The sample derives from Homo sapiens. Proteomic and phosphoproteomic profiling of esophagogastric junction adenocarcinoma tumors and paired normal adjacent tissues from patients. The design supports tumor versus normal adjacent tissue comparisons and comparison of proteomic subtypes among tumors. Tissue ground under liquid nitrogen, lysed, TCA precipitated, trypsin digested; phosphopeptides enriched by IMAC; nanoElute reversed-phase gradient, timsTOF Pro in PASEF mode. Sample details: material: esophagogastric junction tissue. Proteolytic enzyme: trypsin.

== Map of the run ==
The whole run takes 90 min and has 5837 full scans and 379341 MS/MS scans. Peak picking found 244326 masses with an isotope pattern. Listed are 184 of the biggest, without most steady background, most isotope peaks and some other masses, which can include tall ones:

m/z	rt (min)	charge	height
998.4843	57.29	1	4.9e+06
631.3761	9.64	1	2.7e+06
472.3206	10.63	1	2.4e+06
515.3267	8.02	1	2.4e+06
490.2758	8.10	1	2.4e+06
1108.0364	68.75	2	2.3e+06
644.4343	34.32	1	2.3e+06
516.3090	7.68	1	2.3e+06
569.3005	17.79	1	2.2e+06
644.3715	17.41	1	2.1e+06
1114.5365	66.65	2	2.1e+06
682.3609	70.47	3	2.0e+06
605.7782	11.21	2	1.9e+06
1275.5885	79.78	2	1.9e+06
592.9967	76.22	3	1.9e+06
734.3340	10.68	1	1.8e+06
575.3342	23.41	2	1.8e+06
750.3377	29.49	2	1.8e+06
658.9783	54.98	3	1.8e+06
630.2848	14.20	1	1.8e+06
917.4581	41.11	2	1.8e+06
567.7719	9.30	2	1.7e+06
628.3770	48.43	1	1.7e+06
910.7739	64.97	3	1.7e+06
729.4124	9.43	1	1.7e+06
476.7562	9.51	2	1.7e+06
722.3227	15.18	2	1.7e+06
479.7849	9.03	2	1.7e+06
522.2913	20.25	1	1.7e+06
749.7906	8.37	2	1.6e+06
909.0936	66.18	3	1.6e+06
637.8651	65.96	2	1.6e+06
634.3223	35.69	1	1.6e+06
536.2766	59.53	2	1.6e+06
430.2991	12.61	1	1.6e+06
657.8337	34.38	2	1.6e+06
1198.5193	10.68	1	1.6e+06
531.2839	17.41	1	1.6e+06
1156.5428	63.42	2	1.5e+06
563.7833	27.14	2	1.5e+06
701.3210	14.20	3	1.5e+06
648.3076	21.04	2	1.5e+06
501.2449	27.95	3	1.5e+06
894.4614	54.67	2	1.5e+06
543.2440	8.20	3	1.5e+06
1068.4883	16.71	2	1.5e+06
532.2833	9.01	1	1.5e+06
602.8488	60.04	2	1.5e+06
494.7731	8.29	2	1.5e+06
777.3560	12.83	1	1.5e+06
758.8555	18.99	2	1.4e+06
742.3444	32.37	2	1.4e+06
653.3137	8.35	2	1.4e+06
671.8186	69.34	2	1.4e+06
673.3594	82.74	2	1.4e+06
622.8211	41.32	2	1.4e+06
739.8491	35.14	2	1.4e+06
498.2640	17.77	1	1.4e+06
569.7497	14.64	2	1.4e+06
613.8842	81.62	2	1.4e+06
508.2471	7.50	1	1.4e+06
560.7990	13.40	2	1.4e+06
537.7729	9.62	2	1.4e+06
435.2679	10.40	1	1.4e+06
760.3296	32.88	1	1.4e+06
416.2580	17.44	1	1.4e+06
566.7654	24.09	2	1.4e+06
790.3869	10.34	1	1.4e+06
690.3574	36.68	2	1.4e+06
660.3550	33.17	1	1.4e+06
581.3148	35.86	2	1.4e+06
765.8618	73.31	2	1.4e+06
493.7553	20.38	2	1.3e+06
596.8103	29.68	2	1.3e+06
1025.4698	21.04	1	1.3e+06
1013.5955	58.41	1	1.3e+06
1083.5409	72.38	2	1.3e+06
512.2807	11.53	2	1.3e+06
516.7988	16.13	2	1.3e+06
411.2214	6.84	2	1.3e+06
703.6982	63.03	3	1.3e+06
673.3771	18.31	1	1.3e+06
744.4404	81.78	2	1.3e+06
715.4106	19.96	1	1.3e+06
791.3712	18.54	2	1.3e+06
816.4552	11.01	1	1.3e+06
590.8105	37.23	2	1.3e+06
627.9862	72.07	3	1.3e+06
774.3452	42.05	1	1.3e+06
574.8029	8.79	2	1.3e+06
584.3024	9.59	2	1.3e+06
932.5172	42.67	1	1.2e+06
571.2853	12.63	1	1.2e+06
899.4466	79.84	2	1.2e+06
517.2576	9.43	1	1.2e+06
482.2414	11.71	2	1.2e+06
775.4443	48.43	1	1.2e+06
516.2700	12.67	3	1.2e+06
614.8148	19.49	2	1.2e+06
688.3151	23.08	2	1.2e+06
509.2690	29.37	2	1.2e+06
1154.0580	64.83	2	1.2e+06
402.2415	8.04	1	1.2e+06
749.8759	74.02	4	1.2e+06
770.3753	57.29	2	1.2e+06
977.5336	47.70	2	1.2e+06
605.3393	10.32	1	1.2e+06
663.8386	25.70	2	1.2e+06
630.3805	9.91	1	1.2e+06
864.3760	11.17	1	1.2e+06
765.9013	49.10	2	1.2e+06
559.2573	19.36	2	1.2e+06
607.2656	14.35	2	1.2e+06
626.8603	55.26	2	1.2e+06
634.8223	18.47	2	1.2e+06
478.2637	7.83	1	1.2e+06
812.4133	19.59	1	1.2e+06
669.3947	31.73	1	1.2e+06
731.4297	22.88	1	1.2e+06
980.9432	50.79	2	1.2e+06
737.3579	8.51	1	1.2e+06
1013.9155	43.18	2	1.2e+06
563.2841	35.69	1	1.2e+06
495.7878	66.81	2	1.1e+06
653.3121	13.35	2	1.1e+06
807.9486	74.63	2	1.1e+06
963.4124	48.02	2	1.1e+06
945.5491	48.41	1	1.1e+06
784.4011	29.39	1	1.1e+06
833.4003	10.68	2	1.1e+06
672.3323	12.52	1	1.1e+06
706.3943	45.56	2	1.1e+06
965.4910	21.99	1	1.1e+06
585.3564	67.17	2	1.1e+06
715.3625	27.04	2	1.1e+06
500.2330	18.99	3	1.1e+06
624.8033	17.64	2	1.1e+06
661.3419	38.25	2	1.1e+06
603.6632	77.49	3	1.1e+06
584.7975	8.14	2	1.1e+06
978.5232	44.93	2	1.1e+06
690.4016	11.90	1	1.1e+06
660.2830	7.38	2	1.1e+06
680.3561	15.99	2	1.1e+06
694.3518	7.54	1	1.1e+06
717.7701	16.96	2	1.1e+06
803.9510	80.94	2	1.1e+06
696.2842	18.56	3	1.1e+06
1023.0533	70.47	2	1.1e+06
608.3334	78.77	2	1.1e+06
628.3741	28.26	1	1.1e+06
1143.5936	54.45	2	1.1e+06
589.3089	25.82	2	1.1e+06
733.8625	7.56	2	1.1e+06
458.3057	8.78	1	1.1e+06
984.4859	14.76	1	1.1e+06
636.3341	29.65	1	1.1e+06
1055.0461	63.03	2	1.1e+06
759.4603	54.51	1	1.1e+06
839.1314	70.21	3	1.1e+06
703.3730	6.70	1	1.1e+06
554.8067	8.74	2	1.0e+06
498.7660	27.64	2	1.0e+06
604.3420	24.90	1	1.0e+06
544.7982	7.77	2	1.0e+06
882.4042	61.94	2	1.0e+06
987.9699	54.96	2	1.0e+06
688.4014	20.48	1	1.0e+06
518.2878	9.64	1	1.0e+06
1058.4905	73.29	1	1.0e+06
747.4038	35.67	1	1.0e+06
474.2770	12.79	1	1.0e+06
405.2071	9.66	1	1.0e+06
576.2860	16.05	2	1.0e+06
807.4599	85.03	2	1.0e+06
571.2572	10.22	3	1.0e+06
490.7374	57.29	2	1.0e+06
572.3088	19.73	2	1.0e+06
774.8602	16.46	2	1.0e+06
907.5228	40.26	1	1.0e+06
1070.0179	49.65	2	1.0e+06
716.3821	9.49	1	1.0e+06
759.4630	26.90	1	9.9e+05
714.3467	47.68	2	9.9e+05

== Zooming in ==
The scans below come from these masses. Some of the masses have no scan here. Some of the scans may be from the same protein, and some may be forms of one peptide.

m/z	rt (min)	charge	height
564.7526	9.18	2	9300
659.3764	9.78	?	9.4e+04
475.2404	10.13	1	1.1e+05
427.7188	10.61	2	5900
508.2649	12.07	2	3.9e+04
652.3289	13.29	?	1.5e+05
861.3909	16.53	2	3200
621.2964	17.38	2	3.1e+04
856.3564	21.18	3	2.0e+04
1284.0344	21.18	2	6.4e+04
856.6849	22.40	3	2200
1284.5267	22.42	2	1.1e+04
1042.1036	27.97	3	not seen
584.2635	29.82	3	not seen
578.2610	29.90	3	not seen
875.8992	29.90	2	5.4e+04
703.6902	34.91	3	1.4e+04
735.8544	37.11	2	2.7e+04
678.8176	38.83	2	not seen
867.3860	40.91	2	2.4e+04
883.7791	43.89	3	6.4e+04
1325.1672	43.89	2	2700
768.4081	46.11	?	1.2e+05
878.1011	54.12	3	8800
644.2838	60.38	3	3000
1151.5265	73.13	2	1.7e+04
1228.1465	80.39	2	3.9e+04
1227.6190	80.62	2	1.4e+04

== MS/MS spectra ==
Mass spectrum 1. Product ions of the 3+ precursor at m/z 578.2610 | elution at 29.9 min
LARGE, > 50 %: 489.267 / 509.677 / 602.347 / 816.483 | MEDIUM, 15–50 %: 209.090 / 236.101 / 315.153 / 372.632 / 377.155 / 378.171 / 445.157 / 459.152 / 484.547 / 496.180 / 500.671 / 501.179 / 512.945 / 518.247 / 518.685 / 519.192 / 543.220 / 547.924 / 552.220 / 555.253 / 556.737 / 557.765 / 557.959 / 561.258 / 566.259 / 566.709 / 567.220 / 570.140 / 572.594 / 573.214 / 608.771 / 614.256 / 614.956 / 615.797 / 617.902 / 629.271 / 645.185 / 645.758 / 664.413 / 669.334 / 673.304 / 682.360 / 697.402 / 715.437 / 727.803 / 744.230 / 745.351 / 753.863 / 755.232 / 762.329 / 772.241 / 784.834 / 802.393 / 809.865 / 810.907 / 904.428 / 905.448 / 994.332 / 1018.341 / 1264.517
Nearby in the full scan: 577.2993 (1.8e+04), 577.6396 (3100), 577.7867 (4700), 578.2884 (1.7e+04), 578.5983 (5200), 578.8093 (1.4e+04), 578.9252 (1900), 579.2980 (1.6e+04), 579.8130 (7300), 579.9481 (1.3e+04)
Peptide: QE[Dehydrated]HC[Carbamidomethyl]GC[Carbamidomethyl]YTLLVENK
Certainty: 0.30
Other possibilities: something unlisted [0.70]
From: Myosin light chain kinase, smooth muscle (MYLK, Q15746), if the peptide is right
Assigned peaks: 377.155: b3+ | 459.152: b7++ | 489.267: y4+ | 500.671: b8-H2O++ | 509.677: b8++ | 572.594: precursor-NH3+++ | 602.347: y5+ | 614.256: b10-NH3++ | 715.437: y6+ | 727.803: b12-H2O++ | 784.834: b13-H2O++ | 816.483: y7+ | 1018.341: b8+

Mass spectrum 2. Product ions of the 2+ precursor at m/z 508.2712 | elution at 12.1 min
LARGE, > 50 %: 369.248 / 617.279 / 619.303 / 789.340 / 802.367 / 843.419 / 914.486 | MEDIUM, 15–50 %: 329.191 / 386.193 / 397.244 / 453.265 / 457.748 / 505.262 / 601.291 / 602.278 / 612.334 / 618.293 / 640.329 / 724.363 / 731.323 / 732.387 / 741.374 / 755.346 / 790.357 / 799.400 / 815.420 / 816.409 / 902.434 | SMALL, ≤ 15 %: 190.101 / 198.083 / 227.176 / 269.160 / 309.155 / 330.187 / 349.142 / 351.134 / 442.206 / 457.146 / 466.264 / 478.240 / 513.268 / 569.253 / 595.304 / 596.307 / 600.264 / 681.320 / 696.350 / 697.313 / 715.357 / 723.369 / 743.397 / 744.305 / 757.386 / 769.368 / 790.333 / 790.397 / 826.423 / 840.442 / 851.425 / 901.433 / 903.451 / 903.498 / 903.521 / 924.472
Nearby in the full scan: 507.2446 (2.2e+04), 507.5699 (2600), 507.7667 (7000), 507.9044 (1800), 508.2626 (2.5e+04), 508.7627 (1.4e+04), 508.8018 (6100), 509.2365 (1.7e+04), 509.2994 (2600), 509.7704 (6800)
Peptide: TVT[Dehydrated]INTEQK
Certainty: 0.90
From: Myosin light chain kinase, smooth muscle (MYLK, Q15746)
Assigned peaks: 369.248: a4+ | 397.244: b4+ | 457.748: y8++ | 505.262: y4+ | 595.304: b6-NH3+ | 601.291: y5-H2O+ | 602.278: y5-NH3+ | 612.334: b6+ | 619.303: y5+ | 715.357: y6-NH3+ | 723.369: b7-H2O+ | 732.387: y6+ | 741.374: b7+ | 815.420: y7+ | 851.425: b8-H2O+ | 914.486: y8+

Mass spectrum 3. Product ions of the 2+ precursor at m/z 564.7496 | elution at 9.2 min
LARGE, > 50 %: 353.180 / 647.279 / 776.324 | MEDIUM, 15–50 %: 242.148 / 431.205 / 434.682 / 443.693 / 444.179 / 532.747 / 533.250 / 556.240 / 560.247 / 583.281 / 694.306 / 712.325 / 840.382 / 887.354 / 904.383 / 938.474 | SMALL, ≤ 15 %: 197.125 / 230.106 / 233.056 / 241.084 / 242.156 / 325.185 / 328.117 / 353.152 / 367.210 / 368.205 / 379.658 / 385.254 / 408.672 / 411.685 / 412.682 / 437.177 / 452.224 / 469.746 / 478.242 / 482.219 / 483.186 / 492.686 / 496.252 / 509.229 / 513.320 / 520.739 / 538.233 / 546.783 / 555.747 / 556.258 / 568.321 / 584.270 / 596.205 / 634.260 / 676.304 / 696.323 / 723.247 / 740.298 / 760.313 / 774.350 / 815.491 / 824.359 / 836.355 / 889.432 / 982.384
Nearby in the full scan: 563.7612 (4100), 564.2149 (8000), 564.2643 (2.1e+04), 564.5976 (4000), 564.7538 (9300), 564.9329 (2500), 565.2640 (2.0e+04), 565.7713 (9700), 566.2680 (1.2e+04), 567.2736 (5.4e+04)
Peptide: [Gln->pyro-Glu]-QIQESEHM[Oxidation]K
Certainty: 0.99
From: Myosin light chain kinase, smooth muscle (MYLK, Q15746)
Assigned peaks: 197.125: a2+ | 242.148: internal-IQ | 325.185: a3+ | 353.180: b3+ | 367.210: y3-CH4SO+ | 379.658: y6-H2O++ | 431.205: y3+ | 443.693: y7-H2O++ | 444.179: y7-NH3++ | 482.219: b4+ | 483.186: b8-NH3++ | 496.252: y4-CH4SO+ | 509.229: y8++ | 532.747: precursor-CH4SO++ | 533.250: precursor-CH4SO++ iso1 | 555.747: precursor-H2O++ | 556.240: precursor-NH3++ | 560.247: y4+ | 583.281: y5-CH4SO+ | 647.279: y5+ | 712.325: y6-CH4SO+ | 776.324: y6+ | 840.382: y7-CH4SO+ | 887.354: y7-NH3+ | 904.383: y7+ | 982.384: b8+

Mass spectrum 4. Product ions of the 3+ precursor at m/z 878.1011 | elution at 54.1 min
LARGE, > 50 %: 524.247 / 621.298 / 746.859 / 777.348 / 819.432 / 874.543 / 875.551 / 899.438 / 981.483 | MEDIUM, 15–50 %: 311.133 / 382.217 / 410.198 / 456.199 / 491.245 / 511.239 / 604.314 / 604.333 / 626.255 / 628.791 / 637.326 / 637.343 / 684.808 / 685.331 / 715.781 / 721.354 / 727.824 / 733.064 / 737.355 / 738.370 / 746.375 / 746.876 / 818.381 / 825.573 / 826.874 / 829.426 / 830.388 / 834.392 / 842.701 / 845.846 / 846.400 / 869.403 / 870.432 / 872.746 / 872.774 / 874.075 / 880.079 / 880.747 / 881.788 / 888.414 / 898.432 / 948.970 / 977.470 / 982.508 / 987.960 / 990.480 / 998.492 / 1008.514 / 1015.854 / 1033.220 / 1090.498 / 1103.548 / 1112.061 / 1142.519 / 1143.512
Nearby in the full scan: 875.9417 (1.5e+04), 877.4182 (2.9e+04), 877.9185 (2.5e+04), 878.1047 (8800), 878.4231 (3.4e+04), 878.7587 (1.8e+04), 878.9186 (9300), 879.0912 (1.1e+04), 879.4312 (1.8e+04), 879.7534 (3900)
Peptide: [Gln->pyro-Glu]-QAQVNLTVVDKPDPPAGTPC[Carbamidomethyl]ASDIR
Certainty: 0.90
From: Myosin light chain kinase, smooth muscle (MYLK, Q15746)
Assigned peaks: 311.133: b3+ | 410.198: b4+ | 524.247: b5+ | 621.298: y12++ | 637.326: b6+ | 721.354: b7-NH3+ | 738.370: b7+ | 818.381: y7+ | 819.432: b8-H2O+ | 898.432: y17++ | 899.438: b18-NH3++ | 998.492: y19++ | 1103.548: y21-NH3++ | 1112.061: y21++

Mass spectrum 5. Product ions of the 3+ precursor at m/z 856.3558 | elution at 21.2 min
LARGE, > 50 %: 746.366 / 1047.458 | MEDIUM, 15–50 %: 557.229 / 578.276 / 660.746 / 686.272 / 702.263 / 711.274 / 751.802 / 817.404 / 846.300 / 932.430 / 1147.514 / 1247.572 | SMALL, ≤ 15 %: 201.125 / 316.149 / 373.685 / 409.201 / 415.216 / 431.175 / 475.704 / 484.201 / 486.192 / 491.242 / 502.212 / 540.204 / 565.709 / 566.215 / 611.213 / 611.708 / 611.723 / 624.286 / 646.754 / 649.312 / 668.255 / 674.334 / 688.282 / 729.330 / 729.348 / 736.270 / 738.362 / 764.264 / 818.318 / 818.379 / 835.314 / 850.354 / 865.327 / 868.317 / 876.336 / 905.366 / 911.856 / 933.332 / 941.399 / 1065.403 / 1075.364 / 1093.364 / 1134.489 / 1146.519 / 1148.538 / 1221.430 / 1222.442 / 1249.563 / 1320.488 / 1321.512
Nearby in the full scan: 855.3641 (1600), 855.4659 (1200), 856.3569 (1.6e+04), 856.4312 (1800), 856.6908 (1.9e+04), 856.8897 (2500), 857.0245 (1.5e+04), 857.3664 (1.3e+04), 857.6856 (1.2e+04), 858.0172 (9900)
Peptide: NDAGQAEC[Carbamidomethyl]SC[Carbamidomethyl]QVTVDDAPASENTK
Certainty: 0.99
From: Myosin light chain kinase, smooth muscle (MYLK, Q15746)
Assigned peaks: 316.149: internal-TVD | 373.685: y7++ | 409.201: y8++ | 415.216: internal-VTVD | 431.175: internal-TVDD | 486.192: b5+ | 491.242: y4+ | 540.204: b6-NH3+ | 557.229: b6+ | 578.276: y5+ | 624.286: y12++ | 649.312: y6+ | 668.255: b7-H2O+ | 686.272: b7+ | 746.366: y7+ | 817.404: y8+ | 846.300: b8+ | 850.354: precursor-H2O+++ | 932.430: y9+ | 933.332: b9+ | 941.399: y17++ | 1047.458: y10+ | 1075.364: b10-H2O+ | 1093.364: b10+ | 1146.519: y11+ | 1147.514: y11+ iso1 | 1221.430: b11+ | 1222.442: b11+ iso1 | 1247.572: y12+ | 1320.488: b12+

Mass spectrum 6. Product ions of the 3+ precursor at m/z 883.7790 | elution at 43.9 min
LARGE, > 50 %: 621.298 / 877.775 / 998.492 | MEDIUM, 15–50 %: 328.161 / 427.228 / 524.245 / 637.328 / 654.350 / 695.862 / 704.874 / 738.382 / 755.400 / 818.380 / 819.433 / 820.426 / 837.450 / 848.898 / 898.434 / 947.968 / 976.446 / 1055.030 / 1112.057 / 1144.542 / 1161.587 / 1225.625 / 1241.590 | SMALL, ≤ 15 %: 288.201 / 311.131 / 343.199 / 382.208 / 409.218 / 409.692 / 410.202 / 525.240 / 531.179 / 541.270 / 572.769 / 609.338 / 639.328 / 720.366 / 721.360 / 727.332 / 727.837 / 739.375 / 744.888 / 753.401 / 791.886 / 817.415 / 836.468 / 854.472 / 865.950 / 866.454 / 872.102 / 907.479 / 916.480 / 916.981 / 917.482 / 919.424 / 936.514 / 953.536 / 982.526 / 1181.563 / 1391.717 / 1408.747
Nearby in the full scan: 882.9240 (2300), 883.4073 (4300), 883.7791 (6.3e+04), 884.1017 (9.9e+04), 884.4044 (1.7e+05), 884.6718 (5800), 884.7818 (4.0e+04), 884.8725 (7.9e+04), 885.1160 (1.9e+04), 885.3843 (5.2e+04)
Against scan 4, the neutral mass is about 17.03 Da heavier. Recurring here: that scan's y7+, y12++, y17++, y19++ and y21++. Moved by the same mass: that scan's b3+ to 328.161, b4+ to 427.228, b5+ to 541.270, b6+ to 654.350, b7+ to 755.400.
Peptide: QAQVNLTVVDKPDPPAGTPC[Carbamidomethyl]ASDIR
Certainty: 0.99
From: Myosin light chain kinase, smooth muscle (MYLK, Q15746)
Assigned peaks: 288.201: y2+ | 311.131: b3-NH3+ | 328.161: b3+ | 409.218: b4-H2O+ | 409.692: y7++ | 410.202: b4-NH3+ | 427.228: b4+ | 524.245: y10++ | 541.270: b5+ | 572.769: y11++ | 621.298: y12++ | 637.328: b6-NH3+ | 654.350: b6+ | 695.862: b13-H2O++ | 704.874: b13++ | 727.332: y14++ | 738.382: b7-NH3+ | 744.888: b14-NH3++ | 753.401: b14++ | 755.400: b7+ | 817.415: y23+++ | 818.380: y7+ | 836.468: b8-H2O+ | 837.450: b16++ | 848.898: y16++ | 854.472: b8+ | 865.950: b17++ | 866.454: b17++ iso1 | 877.775: precursor-H2O+++ | 898.434: y17++ | 907.479: b18-H2O++ | 916.480: b18++ | 916.981: b18++ iso1 | 917.482: b18++ iso2 | 919.424: y8+ | 936.514: b9-NH3+ | 947.968: y18++ | 953.536: b9+ | 976.446: y9+ | 998.492: y19++ | 1055.030: y20++ | 1112.057: y21++ | 1144.542: y11+ | 1161.587: y22++ | 1181.563: b23++ | 1225.625: y23++ | 1241.590: y12+ | 1391.717: b13-NH3+ | 1408.747: b13+

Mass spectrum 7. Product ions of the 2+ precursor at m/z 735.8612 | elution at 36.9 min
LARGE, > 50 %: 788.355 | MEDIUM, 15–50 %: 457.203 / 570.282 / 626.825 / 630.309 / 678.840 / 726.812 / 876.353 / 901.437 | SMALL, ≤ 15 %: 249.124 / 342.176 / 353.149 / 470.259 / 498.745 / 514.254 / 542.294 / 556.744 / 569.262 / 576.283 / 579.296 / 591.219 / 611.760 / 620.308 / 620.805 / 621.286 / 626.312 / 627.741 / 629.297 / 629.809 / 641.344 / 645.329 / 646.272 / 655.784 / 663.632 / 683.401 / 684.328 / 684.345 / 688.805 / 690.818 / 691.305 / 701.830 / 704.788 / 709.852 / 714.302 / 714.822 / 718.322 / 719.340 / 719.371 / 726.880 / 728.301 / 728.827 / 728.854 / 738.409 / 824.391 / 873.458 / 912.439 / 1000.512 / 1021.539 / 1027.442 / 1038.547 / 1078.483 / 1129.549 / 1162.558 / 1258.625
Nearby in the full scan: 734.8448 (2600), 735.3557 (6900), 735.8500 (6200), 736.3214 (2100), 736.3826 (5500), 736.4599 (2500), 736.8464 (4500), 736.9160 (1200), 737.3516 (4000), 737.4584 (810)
Peptide: NVQDLLPDHEYK
Certainty: 0.99
From: Myosin light chain kinase, smooth muscle (MYLK, Q15746)
Assigned peaks: 342.176: b3+ | 457.203: b4+ | 470.259: internal-QDLL | 542.294: a5+ | 570.282: b5+ | 576.283: y4+ | 620.308: y10-H2O++ | 678.840: y11++ | 691.305: y5+ | 788.355: y6+ | 901.437: y7+ | 1129.549: y9+

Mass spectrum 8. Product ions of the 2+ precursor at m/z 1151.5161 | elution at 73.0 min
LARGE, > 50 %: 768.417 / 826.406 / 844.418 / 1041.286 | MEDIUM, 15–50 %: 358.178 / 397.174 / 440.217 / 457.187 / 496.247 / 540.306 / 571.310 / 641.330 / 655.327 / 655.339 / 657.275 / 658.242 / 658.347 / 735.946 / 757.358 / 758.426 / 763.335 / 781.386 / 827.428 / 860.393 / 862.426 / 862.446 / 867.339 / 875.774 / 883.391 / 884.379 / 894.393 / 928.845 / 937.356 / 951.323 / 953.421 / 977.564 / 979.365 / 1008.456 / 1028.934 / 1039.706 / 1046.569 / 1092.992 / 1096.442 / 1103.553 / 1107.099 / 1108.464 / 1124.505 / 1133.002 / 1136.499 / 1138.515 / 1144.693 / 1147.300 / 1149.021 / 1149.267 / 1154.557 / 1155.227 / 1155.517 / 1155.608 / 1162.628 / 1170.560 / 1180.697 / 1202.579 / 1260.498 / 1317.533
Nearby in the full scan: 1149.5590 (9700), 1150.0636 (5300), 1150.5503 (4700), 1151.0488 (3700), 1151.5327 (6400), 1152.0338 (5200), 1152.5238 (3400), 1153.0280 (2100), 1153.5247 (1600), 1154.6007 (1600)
Peptide: SSSLTLSWYGSSYDGGSAVQSY
Certainty: 0.60
Other possibilities: something unlisted [0.40]
From: Myosin light chain kinase, smooth muscle (MYLK, Q15746), if the peptide is right
Assigned peaks: 397.174: y3+ | 496.247: y4+ | 571.310: b6-H2O+ | 658.347: b7-H2O+ | 844.418: b8-H2O+ | 862.426: b8+ | 883.391: y9+ | 1260.498: y13-NH3+

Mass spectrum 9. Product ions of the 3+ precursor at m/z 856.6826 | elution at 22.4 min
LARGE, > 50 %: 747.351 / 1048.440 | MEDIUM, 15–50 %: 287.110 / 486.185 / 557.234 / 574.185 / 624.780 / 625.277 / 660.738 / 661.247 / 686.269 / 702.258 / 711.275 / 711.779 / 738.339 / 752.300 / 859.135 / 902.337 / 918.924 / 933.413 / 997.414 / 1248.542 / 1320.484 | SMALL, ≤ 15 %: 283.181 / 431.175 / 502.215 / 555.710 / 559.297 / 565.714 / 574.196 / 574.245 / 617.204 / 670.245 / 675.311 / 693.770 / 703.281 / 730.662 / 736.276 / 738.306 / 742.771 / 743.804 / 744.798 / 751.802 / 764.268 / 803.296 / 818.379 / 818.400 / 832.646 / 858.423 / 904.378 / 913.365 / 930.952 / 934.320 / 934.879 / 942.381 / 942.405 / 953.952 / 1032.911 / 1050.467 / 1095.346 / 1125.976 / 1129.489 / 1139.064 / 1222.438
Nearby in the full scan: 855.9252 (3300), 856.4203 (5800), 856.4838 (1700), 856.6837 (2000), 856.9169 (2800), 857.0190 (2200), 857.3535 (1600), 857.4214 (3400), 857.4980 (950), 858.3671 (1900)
Relative to scan 5, this peptide measures about 0.98 Da heavier. Recurring here: that scan's b5+, b6+, b7+ and b12+. Moved by the same mass: that scan's y7+ to 747.351, y8+ to 818.379, y9+ to 933.413, y10+ to 1048.440, y12+ to 1248.542.
Peptide: NDAGQAEC[Carbamidomethyl]SC[Carbamidomethyl]QVTVDDAPASEN[Deamidated]TK
Certainty: 0.80
Other possibilities: something unlisted [0.20]
From: Myosin light chain kinase, smooth muscle (MYLK, Q15746), if the peptide is right
Assigned peaks: 431.175: internal-TVDD | 486.185: b5+ | 557.234: b6+ | 574.245: y11++ | 624.780: y12++ | 625.277: y12++ iso1 | 686.269: b7+ | 738.339: y14++ | 747.351: y7+ | 818.379: y8+ | 933.413: y9+ | 997.414: y18-H2O++ | 1032.911: y19-H2O++ | 1048.440: y10+ | 1125.976: y21-NH3++ | 1129.489: y11-H2O+ | 1248.542: y12+ | 1320.484: b12+

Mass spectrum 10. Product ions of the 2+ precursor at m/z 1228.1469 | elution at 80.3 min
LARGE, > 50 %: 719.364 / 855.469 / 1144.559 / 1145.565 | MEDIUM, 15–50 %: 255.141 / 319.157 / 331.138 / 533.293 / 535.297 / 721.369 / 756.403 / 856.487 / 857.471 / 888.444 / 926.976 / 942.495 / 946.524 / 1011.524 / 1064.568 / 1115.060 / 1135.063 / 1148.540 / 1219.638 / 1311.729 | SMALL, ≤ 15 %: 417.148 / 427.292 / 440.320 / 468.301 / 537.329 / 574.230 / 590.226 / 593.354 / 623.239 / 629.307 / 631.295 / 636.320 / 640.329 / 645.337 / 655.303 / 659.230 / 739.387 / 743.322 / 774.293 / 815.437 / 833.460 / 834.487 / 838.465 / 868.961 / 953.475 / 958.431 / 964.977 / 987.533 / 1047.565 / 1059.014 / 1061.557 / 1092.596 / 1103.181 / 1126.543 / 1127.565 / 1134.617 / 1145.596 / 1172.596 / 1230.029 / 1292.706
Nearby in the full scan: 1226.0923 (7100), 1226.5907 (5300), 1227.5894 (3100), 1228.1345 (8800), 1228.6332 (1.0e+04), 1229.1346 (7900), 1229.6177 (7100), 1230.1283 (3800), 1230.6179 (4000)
Peptide: unassigned

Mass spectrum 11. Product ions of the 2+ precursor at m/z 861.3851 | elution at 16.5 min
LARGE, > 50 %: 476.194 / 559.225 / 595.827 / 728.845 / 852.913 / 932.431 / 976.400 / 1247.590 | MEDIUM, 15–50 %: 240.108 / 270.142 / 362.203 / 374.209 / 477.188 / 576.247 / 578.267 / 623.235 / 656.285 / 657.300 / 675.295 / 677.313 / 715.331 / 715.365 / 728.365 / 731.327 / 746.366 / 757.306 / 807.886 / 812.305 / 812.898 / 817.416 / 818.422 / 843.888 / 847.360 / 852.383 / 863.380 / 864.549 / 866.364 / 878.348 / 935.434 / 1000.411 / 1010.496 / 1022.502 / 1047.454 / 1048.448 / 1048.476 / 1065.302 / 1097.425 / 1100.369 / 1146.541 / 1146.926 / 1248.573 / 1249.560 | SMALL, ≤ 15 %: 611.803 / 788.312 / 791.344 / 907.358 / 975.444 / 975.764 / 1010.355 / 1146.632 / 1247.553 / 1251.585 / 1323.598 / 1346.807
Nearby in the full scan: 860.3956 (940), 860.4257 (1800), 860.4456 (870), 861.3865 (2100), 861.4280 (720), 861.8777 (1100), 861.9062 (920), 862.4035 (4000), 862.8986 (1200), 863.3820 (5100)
Relative to scan 5, this peptide measures about 845.29 Da lighter. Shared peaks include that scan's y5+, y7+, y8+, y9+, y10+, y11+ and y12+.
Peptide: SC[Carbamidomethyl]QVTVDDAPASENTK
Certainty: 0.99
From: Myosin light chain kinase, smooth muscle (MYLK, Q15746)
Assigned peaks: 362.203: y3+ | 559.225: b5-NH3+ | 576.247: b5+ | 578.267: y5+ | 657.300: b6-H2O+ | 728.365: y7-H2O+ | 728.845: y14-H2O++ | 746.366: y7+ | 817.416: y8+ | 852.383: precursor-H2O++ | 932.431: y9+ | 976.400: b9+ | 1047.454: y10+ | 1048.448: y10+ iso1 | 1146.541: y11+ | 1247.590: y12+

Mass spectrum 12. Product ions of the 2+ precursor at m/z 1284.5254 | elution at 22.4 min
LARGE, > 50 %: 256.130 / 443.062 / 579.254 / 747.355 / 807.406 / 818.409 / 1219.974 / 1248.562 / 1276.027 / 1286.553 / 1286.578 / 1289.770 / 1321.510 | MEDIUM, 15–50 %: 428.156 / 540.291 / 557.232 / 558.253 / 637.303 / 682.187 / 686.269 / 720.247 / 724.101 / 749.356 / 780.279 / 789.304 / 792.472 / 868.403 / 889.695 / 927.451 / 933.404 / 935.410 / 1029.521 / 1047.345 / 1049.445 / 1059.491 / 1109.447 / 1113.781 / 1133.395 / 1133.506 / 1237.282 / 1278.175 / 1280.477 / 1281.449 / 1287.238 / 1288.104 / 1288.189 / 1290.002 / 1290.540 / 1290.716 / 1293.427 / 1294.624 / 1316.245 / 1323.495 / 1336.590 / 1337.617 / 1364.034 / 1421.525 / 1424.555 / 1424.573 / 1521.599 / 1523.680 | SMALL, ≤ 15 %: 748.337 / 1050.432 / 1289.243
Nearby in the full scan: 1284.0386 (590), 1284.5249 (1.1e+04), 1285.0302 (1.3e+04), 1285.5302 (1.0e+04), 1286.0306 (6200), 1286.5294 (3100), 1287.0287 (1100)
Peptide: not identified

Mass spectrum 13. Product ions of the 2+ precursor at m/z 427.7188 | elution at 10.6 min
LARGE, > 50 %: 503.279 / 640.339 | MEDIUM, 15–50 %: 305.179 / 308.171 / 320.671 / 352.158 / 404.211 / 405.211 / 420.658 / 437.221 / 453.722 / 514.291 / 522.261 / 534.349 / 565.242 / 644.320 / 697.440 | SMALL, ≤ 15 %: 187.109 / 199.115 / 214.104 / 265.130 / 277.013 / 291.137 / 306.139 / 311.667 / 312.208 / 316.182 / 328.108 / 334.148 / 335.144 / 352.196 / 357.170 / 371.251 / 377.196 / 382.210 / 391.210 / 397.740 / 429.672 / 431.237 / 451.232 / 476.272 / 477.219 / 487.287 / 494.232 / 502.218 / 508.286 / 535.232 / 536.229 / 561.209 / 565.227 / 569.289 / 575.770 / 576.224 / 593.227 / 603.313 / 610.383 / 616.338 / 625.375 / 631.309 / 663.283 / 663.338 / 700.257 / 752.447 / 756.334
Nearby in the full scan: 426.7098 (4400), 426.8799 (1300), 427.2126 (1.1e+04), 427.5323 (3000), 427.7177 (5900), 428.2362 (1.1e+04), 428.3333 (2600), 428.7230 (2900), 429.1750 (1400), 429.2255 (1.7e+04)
Peptide: DVHVAEGK
Certainty: 0.95
From: Myosin light chain kinase, smooth muscle (MYLK, Q15746)
Assigned peaks: 187.109: a2+ | 308.171: internal-HVA | 311.667: y6-H2O++ | 320.671: y6++ | 334.148: b3-H2O+ | 352.158: b3+ | 404.211: y4+ | 451.232: b4+ | 503.279: y5+ | 522.261: b5+ | 640.339: y6+

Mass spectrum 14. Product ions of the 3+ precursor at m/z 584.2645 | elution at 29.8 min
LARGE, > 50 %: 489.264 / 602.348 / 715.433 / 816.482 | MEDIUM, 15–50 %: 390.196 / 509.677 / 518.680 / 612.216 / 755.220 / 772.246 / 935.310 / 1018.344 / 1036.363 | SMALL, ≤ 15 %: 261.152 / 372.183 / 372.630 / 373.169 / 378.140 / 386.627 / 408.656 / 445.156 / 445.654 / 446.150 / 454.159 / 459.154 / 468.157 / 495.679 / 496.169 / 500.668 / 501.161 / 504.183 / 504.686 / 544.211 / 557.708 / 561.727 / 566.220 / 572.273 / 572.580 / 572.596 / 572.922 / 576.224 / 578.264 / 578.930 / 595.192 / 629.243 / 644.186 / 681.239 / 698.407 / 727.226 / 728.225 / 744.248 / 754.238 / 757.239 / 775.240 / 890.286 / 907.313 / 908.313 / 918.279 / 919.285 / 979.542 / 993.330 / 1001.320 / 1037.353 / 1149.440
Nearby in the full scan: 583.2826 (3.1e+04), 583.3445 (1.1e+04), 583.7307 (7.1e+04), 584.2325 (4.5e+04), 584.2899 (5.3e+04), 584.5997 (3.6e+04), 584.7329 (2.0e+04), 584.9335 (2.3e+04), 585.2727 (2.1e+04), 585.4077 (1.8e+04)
Peptide: QEHC[Carbamidomethyl]GC[Carbamidomethyl]YTLLVENK
Certainty: 0.99
From: Myosin light chain kinase, smooth muscle (MYLK, Q15746)
Assigned peaks: 261.152: y2+ | 372.183: y3-H2O+ | 373.169: y3-NH3+ | 378.140: b3-NH3+ | 386.627: b6++ | 390.196: y3+ | 459.154: b7-H2O++ | 468.157: b7++ | 489.264: y4+ | 509.677: b8-H2O++ | 518.680: b8++ | 566.220: b9-H2O++ | 578.264: precursor-H2O+++ | 595.192: b5-NH3+ | 602.348: y5+ | 612.216: b5+ | 698.407: y6-NH3+ | 715.433: y6+ | 744.248: a6+ | 754.238: b6-H2O+ | 755.220: b6-NH3+ | 772.246: b6+ | 816.482: y7+ | 907.313: a7+ | 908.313: a7+ iso1 | 918.279: b7-NH3+ | 919.285: b7-NH3+ iso1 | 935.310: b7+ | 979.542: y8+ | 1018.344: b8-H2O+ | 1036.363: b8+ | 1149.440: b9+

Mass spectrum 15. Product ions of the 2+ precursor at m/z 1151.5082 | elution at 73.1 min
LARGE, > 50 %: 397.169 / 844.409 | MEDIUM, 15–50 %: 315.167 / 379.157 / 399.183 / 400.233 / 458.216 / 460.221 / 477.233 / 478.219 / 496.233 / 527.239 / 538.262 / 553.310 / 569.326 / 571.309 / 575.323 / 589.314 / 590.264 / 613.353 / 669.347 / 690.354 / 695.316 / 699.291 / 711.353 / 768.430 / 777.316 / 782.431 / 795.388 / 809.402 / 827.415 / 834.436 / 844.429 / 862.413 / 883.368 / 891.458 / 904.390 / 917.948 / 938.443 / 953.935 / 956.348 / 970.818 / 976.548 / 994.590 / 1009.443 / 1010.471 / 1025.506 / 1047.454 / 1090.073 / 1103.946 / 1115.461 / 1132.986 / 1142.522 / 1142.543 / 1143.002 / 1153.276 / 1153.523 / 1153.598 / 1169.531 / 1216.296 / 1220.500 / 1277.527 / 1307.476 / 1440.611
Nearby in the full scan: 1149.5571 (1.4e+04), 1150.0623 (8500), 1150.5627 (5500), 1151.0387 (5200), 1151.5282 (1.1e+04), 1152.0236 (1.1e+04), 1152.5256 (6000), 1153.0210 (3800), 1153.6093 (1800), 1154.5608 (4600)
Peptide: SSSLTLSWYGSSYDGGSAVQSY
Certainty: 0.90
From: Myosin light chain kinase, smooth muscle (MYLK, Q15746)
Assigned peaks: 379.157: y3-H2O+ | 397.169: y3+ | 458.216: b5-H2O+ | 478.219: y4-H2O+ | 496.233: y4+ | 571.309: b6-H2O+ | 589.314: b6+ | 844.429: b8-H2O+ | 862.413: b8+ | 883.368: y9+ | 1025.506: b9+ | 1115.461: y11-H2O+ | 1142.522: precursor-H2O++ | 1143.002: precursor-NH3++ | 1169.531: b11+ | 1220.500: y12+ | 1277.527: y13+ | 1440.611: y14+

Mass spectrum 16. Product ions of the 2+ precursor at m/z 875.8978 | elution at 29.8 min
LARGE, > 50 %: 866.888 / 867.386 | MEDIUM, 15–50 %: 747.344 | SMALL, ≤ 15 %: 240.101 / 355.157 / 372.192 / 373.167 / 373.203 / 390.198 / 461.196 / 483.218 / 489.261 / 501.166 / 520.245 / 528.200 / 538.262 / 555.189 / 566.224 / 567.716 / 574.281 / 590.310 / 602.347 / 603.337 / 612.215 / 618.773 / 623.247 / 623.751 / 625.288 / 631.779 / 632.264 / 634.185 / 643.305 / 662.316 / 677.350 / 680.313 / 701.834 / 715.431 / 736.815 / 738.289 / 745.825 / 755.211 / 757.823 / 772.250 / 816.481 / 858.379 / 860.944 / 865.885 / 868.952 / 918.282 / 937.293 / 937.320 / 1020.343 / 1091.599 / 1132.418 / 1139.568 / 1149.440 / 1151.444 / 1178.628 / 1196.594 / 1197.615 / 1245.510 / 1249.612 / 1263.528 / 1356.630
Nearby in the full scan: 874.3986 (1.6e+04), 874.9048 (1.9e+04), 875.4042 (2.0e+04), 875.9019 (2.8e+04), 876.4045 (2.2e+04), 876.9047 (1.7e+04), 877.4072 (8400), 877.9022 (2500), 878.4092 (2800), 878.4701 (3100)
Same neutral mass as scan 14, at another charge and at about the same time. Recurring here: that scan's b5+, b6+, b9+, y3+, y4+, y5+, y6+ and y7+.
Peptide: QEHC[Carbamidomethyl]GC[Carbamidomethyl]YTLLVENK
Certainty: 0.99
From: Myosin light chain kinase, smooth muscle (MYLK, Q15746)
Assigned peaks: 240.101: b2-H2O+ | 372.192: y3-H2O+ | 373.167: y3-NH3+ | 390.198: y3+ | 489.261: y4+ | 555.189: b4+ | 566.224: b9-H2O++ | 602.347: y5+ | 612.215: b5+ | 623.247: b10-NH3++ | 623.751: b10-NH3++ iso1 | 715.431: y6+ | 736.815: b12-H2O++ | 745.825: b12++ | 747.344: y12++ | 755.211: b6-NH3+ | 772.250: b6+ | 816.481: y7+ | 866.888: precursor-H2O++ | 867.386: precursor-NH3++ | 918.282: b7-NH3+ | 1132.418: b9-NH3+ | 1139.568: y9+ | 1149.440: b9+ | 1196.594: y10+ | 1245.510: b10-NH3+ | 1356.630: y11+

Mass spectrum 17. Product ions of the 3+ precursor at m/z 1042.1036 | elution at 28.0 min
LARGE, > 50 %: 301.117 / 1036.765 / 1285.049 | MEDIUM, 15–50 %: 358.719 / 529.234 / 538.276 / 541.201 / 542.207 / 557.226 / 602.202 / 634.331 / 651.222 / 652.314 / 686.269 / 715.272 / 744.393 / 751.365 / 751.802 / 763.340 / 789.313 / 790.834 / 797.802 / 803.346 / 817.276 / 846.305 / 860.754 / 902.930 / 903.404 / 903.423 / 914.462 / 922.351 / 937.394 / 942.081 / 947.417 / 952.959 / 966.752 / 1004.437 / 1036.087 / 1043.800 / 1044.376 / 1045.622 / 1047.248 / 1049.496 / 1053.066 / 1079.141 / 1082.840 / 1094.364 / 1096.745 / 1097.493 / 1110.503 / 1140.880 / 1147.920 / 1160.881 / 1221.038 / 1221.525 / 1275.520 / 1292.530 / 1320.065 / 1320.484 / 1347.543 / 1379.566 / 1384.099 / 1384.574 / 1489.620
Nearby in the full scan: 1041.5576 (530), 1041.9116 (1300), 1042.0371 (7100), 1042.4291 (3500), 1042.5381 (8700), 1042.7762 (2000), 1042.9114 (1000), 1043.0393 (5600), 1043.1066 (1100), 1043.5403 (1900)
Compared with scan 5, the neutral mass is about 557.24 Da heavier. The peaks in common include that scan's b6+, b7+, b8+ and b12+. Shifted by that mass, divided by the ion's charge: scan 5's y7++ to 652.314 (y12++ here).
Peptide: NDAGQAEC[Carbamidomethyl]SC[Carbamidomethyl]QVTVDDAPASEN[Deamidated]TKAPEMK
Certainty: 0.70
Other possibilities: something unlisted [0.30]
From: Myosin light chain kinase, smooth muscle (MYLK, Q15746), if the peptide is right
Assigned peaks: 301.117: b3+ | 529.234: a6+ | 557.226: b6+ | 652.314: y12++ | 686.269: b7+ | 846.305: b8+ | 902.930: y17++ | 1036.087: precursor-H2O+++ | 1275.520: b24++ | 1320.065: y24++ | 1320.484: b12+ | 1384.099: y25++ | 1489.620: b28++

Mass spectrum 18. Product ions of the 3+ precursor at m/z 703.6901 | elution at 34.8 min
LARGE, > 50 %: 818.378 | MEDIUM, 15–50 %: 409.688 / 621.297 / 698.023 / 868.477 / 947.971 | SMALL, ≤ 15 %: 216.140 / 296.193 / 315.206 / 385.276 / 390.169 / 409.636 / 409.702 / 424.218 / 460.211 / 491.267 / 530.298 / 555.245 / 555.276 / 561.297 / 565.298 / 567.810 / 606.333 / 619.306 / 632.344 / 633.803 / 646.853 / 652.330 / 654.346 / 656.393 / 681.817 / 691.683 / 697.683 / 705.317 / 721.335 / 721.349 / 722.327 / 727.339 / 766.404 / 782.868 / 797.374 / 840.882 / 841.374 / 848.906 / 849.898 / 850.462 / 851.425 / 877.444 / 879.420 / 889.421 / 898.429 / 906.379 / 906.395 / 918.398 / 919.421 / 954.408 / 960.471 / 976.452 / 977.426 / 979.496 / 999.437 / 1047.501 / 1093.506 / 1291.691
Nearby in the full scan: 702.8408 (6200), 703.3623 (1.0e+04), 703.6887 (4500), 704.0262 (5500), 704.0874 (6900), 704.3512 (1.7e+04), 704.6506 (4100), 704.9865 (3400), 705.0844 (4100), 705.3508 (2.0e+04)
Relative to scan 6, this peptide measures about 540.27 Da lighter. Shared peaks include scan 6's y7++, y8+, y9+, y12++, y14++, y16++, y17++ and y18++. Moved by the same mass: scan 6's b13+ to 868.477 (b8+ here).
Peptide: LTVVDKPDPPAGTPC[Carbamidomethyl]ASDIR
Certainty: 0.99
From: Myosin light chain kinase, smooth muscle (MYLK, Q15746)
Assigned peaks: 296.193: b3-H2O+ | 409.688: y7++ | 424.218: internal-PPAGT | 460.211: y8++ | 561.297: y5+ | 621.297: y12++ | 656.393: b6+ | 697.683: precursor-H2O+++ | 698.023: precursor-NH3+++ | 721.335: y6+ | 727.339: y14++ | 782.868: y15-NH3++ | 818.378: y7+ | 848.906: y16++ | 850.462: b8-H2O+ | 868.477: b8+ | 889.421: y17-H2O++ | 898.429: y17++ | 919.421: y8+ | 947.971: y18++ | 976.452: y9+ | 1047.501: y10+ | 1291.691: b13+

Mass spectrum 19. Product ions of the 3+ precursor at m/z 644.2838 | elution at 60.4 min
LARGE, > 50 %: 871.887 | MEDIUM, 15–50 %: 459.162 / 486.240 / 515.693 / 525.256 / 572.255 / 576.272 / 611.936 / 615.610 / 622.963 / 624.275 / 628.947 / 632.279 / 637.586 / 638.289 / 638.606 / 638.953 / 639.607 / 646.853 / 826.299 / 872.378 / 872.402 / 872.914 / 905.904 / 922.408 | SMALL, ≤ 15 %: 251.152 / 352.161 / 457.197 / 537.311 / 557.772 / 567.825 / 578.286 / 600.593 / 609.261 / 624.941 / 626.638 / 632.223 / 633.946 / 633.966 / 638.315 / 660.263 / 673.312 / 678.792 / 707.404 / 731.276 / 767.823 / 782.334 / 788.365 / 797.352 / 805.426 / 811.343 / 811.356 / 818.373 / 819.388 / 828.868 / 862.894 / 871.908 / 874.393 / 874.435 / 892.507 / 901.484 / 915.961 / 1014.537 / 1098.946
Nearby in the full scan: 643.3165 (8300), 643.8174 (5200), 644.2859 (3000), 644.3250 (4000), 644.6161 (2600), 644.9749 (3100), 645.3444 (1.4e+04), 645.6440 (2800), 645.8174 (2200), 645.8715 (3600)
Peptide: STSFNVQDLLPDHEYK + a calcium ion in place of two protons (+37.947 Da) (site open)
Certainty: 0.40
Other possibilities: something unlisted [0.60]
From: Myosin light chain kinase, smooth muscle (MYLK, Q15746), if the peptide is right
Assigned peaks: 576.272: y4+ | 638.289: precursor-H2O+++ | 638.606: precursor-NH3+++ | 788.365: y6+ | 811.343: b14++ | 862.894: y14-H2O++ | 871.887: y14++ | 922.408: y15++ | 1014.537: y8+

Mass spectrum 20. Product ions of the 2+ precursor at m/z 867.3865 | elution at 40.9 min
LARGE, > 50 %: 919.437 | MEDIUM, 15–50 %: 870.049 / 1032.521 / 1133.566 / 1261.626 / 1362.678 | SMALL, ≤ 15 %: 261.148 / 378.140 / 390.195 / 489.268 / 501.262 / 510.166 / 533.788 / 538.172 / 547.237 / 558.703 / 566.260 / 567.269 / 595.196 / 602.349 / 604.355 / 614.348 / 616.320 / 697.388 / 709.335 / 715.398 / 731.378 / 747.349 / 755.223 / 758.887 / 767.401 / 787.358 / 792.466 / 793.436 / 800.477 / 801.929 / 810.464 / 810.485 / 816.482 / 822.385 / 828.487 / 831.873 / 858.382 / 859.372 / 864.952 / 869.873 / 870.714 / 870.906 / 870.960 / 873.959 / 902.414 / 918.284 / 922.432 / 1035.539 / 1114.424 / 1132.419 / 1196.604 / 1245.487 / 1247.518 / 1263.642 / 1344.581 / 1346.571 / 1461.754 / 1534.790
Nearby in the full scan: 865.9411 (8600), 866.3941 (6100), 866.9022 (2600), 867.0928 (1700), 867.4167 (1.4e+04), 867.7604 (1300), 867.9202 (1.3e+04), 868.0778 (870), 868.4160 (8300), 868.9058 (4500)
Against scan 14, the neutral mass is about 17.01 Da lighter. The peaks in common include that scan's y3+, y4+, y5+ and y7+. Shifted by that mass, divided by the ion's charge: that scan's b5+ to 595.196, b6+ to 755.223, b7+ to 918.284, b8++ to 510.166, b9+ to 1132.419.
Peptide: [Gln->pyro-Glu]-QEHC[Carbamidomethyl]GC[Carbamidomethyl]YTLLVENK
Certainty: 0.99
From: Myosin light chain kinase, smooth muscle (MYLK, Q15746)
Assigned peaks: 378.140: b3+ | 390.195: y3+ | 489.268: y4+ | 510.166: b8++ | 538.172: b4+ | 595.196: b5+ | 602.349: y5+ | 747.349: y12++ | 755.223: b6+ | 816.482: y7+ | 858.382: precursor-H2O++ | 918.284: b7+ | 1114.424: b9-H2O+ | 1132.419: b9+ | 1196.604: y10+ | 1245.487: b10+ | 1344.581: b11+

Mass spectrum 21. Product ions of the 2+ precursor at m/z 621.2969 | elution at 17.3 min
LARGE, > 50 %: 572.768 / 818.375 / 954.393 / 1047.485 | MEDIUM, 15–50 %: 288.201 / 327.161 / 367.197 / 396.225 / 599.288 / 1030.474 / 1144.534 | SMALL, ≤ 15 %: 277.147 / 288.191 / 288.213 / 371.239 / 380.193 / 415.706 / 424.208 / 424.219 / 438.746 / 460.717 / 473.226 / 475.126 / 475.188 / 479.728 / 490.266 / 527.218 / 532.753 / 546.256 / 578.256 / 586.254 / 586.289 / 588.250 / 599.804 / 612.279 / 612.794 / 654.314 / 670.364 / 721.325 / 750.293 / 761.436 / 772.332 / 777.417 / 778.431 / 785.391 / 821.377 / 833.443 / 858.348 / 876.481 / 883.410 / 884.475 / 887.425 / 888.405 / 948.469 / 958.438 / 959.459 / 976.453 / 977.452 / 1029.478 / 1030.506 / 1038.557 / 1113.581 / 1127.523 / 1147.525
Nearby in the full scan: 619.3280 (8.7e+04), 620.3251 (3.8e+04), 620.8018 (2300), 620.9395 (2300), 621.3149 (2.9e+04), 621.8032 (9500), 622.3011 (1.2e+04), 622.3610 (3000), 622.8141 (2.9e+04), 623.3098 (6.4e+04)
Relative to scan 18, the neutral mass is about 867.47 Da lighter. Recurring here: that scan's y6+, y7+, y9+ and y10+. Shifted by that mass: scan 18's b13+ to 424.219 (b5+ here).
Peptide: PPAGTPC[Carbamidomethyl]ASDIR
Certainty: 0.99
From: Myosin light chain kinase, smooth muscle (MYLK, Q15746)
Assigned peaks: 288.201: y2+ | 396.225: a5+ | 424.219: b5+ | 473.226: y4-NH3+ | 479.728: y9-H2O++ | 490.266: y4+ | 572.768: y11++ | 612.794: precursor-NH3++ | 721.325: y6+ | 818.375: y7+ | 954.393: b10+ | 958.438: y9-H2O+ | 976.453: y9+ | 1029.478: y10-H2O+ | 1030.474: y10-NH3+ | 1047.485: y10+ | 1127.523: y11-NH3+ | 1144.534: y11+

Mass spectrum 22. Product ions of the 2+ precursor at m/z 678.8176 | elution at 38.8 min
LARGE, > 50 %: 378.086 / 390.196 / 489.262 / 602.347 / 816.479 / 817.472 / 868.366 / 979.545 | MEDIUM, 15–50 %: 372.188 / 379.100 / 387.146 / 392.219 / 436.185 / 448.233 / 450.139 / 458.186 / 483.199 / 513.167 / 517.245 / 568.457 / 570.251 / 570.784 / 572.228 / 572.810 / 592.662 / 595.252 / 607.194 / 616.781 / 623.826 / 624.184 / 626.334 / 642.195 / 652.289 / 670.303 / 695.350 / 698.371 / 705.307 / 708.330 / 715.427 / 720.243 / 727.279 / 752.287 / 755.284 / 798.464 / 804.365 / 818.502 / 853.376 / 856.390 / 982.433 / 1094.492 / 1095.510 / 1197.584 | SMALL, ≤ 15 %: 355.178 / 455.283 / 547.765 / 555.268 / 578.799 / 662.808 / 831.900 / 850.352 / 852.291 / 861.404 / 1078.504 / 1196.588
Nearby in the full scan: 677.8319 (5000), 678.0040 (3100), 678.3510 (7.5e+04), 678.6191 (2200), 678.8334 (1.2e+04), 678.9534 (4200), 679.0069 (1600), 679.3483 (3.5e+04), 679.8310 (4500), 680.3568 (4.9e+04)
Against scan 14, this peptide measures about 394.15 Da lighter. The peaks in common include that scan's y3+, y4+, y5+, y6+, y7+ and y8+. Shifted by that mass: scan 14's b6+ to 378.086 (b3+ here), b9+ to 755.284 (b6+ here).
Peptide: C[Carbamidomethyl]GC[Carbamidomethyl]YTLLVENK
Certainty: 0.99
From: Myosin light chain kinase, smooth muscle (MYLK, Q15746)
Assigned peaks: 372.188: y3-H2O+ | 378.086: b3+ | 390.196: y3+ | 455.283: internal-LLVE | 489.262: y4+ | 602.347: y5+ | 624.184: b5-H2O+ | 642.195: b5+ | 670.303: precursor-NH3++ | 715.427: y6+ | 755.284: b6+ | 798.464: y7-H2O+ | 816.479: y7+ | 850.352: b7-H2O+ | 868.366: b7+ | 979.545: y8+ | 1196.588: y10+ | 1197.584: y10+ iso1

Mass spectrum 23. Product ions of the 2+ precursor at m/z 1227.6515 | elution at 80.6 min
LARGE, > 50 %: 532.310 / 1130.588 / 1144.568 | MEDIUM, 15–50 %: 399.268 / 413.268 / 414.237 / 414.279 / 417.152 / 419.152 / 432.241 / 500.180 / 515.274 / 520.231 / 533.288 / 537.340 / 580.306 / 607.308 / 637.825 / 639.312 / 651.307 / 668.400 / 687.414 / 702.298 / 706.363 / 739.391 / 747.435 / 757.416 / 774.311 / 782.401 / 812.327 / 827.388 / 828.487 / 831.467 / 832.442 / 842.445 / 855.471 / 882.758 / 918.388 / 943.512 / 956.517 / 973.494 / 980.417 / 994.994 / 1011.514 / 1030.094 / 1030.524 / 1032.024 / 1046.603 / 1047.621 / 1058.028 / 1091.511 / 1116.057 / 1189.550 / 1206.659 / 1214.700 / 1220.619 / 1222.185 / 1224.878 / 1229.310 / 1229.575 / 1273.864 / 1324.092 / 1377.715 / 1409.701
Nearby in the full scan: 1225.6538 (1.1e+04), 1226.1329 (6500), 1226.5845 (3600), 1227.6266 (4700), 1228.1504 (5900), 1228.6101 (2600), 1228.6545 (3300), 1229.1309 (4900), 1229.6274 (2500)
Peptide: LLLQC[Carbamidomethyl]QVSSDPPATIIWTLNGK
Certainty: 0.90
From: Myosin light chain kinase, smooth muscle (MYLK, Q15746)
Assigned peaks: 414.237: y4-NH3+ | 417.152: internal-QC[Carbamidomethyl]Q | 515.274: y5-NH3+ | 532.310: y5+ | 831.467: y7+ | 855.471: b7+ | 1011.514: b9-H2O+ | 1058.028: y19++ | 1144.568: b10+ | 1409.701: b13+

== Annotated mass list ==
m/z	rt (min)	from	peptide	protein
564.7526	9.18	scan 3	[Gln->pyro-Glu]-QIQESEHM[Oxidation]K	MYLK
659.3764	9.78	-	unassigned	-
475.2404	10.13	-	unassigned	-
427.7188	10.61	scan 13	DVHVAEGK	MYLK
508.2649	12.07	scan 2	TVT[Dehydrated]INTEQK	MYLK
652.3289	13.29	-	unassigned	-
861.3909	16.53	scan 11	SC[Carbamidomethyl]QVTVDDAPASENTK	MYLK
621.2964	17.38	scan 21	PPAGTPC[Carbamidomethyl]ASDIR	MYLK
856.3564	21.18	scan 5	NDAGQAEC[Carbamidomethyl]SC[Carbamidomethyl]QVTVDDAPASENTK	MYLK
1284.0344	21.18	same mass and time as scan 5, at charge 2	NDAGQAEC[Carbamidomethyl]SC[Carbamidomethyl]QVTVDDAPASENTK	MYLK
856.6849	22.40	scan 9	NDAGQAEC[Carbamidomethyl]SC[Carbamidomethyl]QVTVDDAPASEN[Deamidated]TK (uncertain)	MYLK, if the peptide is right
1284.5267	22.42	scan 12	unassigned	-
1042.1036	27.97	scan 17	NDAGQAEC[Carbamidomethyl]SC[Carbamidomethyl]QVTVDDAPASEN[Deamidated]TKAPEMK (uncertain)	MYLK, if the peptide is right
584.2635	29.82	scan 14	QEHC[Carbamidomethyl]GC[Carbamidomethyl]YTLLVENK	MYLK
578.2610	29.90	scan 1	QE[Dehydrated]HC[Carbamidomethyl]GC[Carbamidomethyl]YTLLVENK (only a guess)	MYLK, if the peptide is right
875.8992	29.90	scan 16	QEHC[Carbamidomethyl]GC[Carbamidomethyl]YTLLVENK	MYLK
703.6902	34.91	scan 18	LTVVDKPDPPAGTPC[Carbamidomethyl]ASDIR	MYLK
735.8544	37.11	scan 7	NVQDLLPDHEYK	MYLK
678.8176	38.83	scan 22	C[Carbamidomethyl]GC[Carbamidomethyl]YTLLVENK	MYLK
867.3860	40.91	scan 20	[Gln->pyro-Glu]-QEHC[Carbamidomethyl]GC[Carbamidomethyl]YTLLVENK	MYLK
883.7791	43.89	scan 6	QAQVNLTVVDKPDPPAGTPC[Carbamidomethyl]ASDIR	MYLK
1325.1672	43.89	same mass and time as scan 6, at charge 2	QAQVNLTVVDKPDPPAGTPC[Carbamidomethyl]ASDIR	MYLK
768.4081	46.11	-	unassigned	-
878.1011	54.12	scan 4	[Gln->pyro-Glu]-QAQVNLTVVDKPDPPAGTPC[Carbamidomethyl]ASDIR	MYLK
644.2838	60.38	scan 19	STSFNVQDLLPDHEYK and a calcium ion in place of two protons (+37.947 Da), position not fixed by the fragments (only a guess)	MYLK, if the peptide is right
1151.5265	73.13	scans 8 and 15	SSSLTLSWYGSSYDGGSAVQSY	MYLK
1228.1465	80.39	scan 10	unassigned	-
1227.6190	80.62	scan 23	LLLQC[Carbamidomethyl]QVSSDPPATIIWTLNGK	MYLK

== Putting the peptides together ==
- Scans 2, 3, 4, 5, 6, 7, 11, 13, 14, 15, 16, 18, 20, 21, 22 and 23: 13 peptides of Myosin light chain kinase, smooth muscle (MYLK, Q15746). These scans cover residues 1106-1113, 1115-1136, 1174-1197, 1277-1285, 1302-1315, 1320-1366, 1390-1401 and 1451-1459 of its 1914 residues. Scans 1, 8, 9, 17 and 19 may belong here too.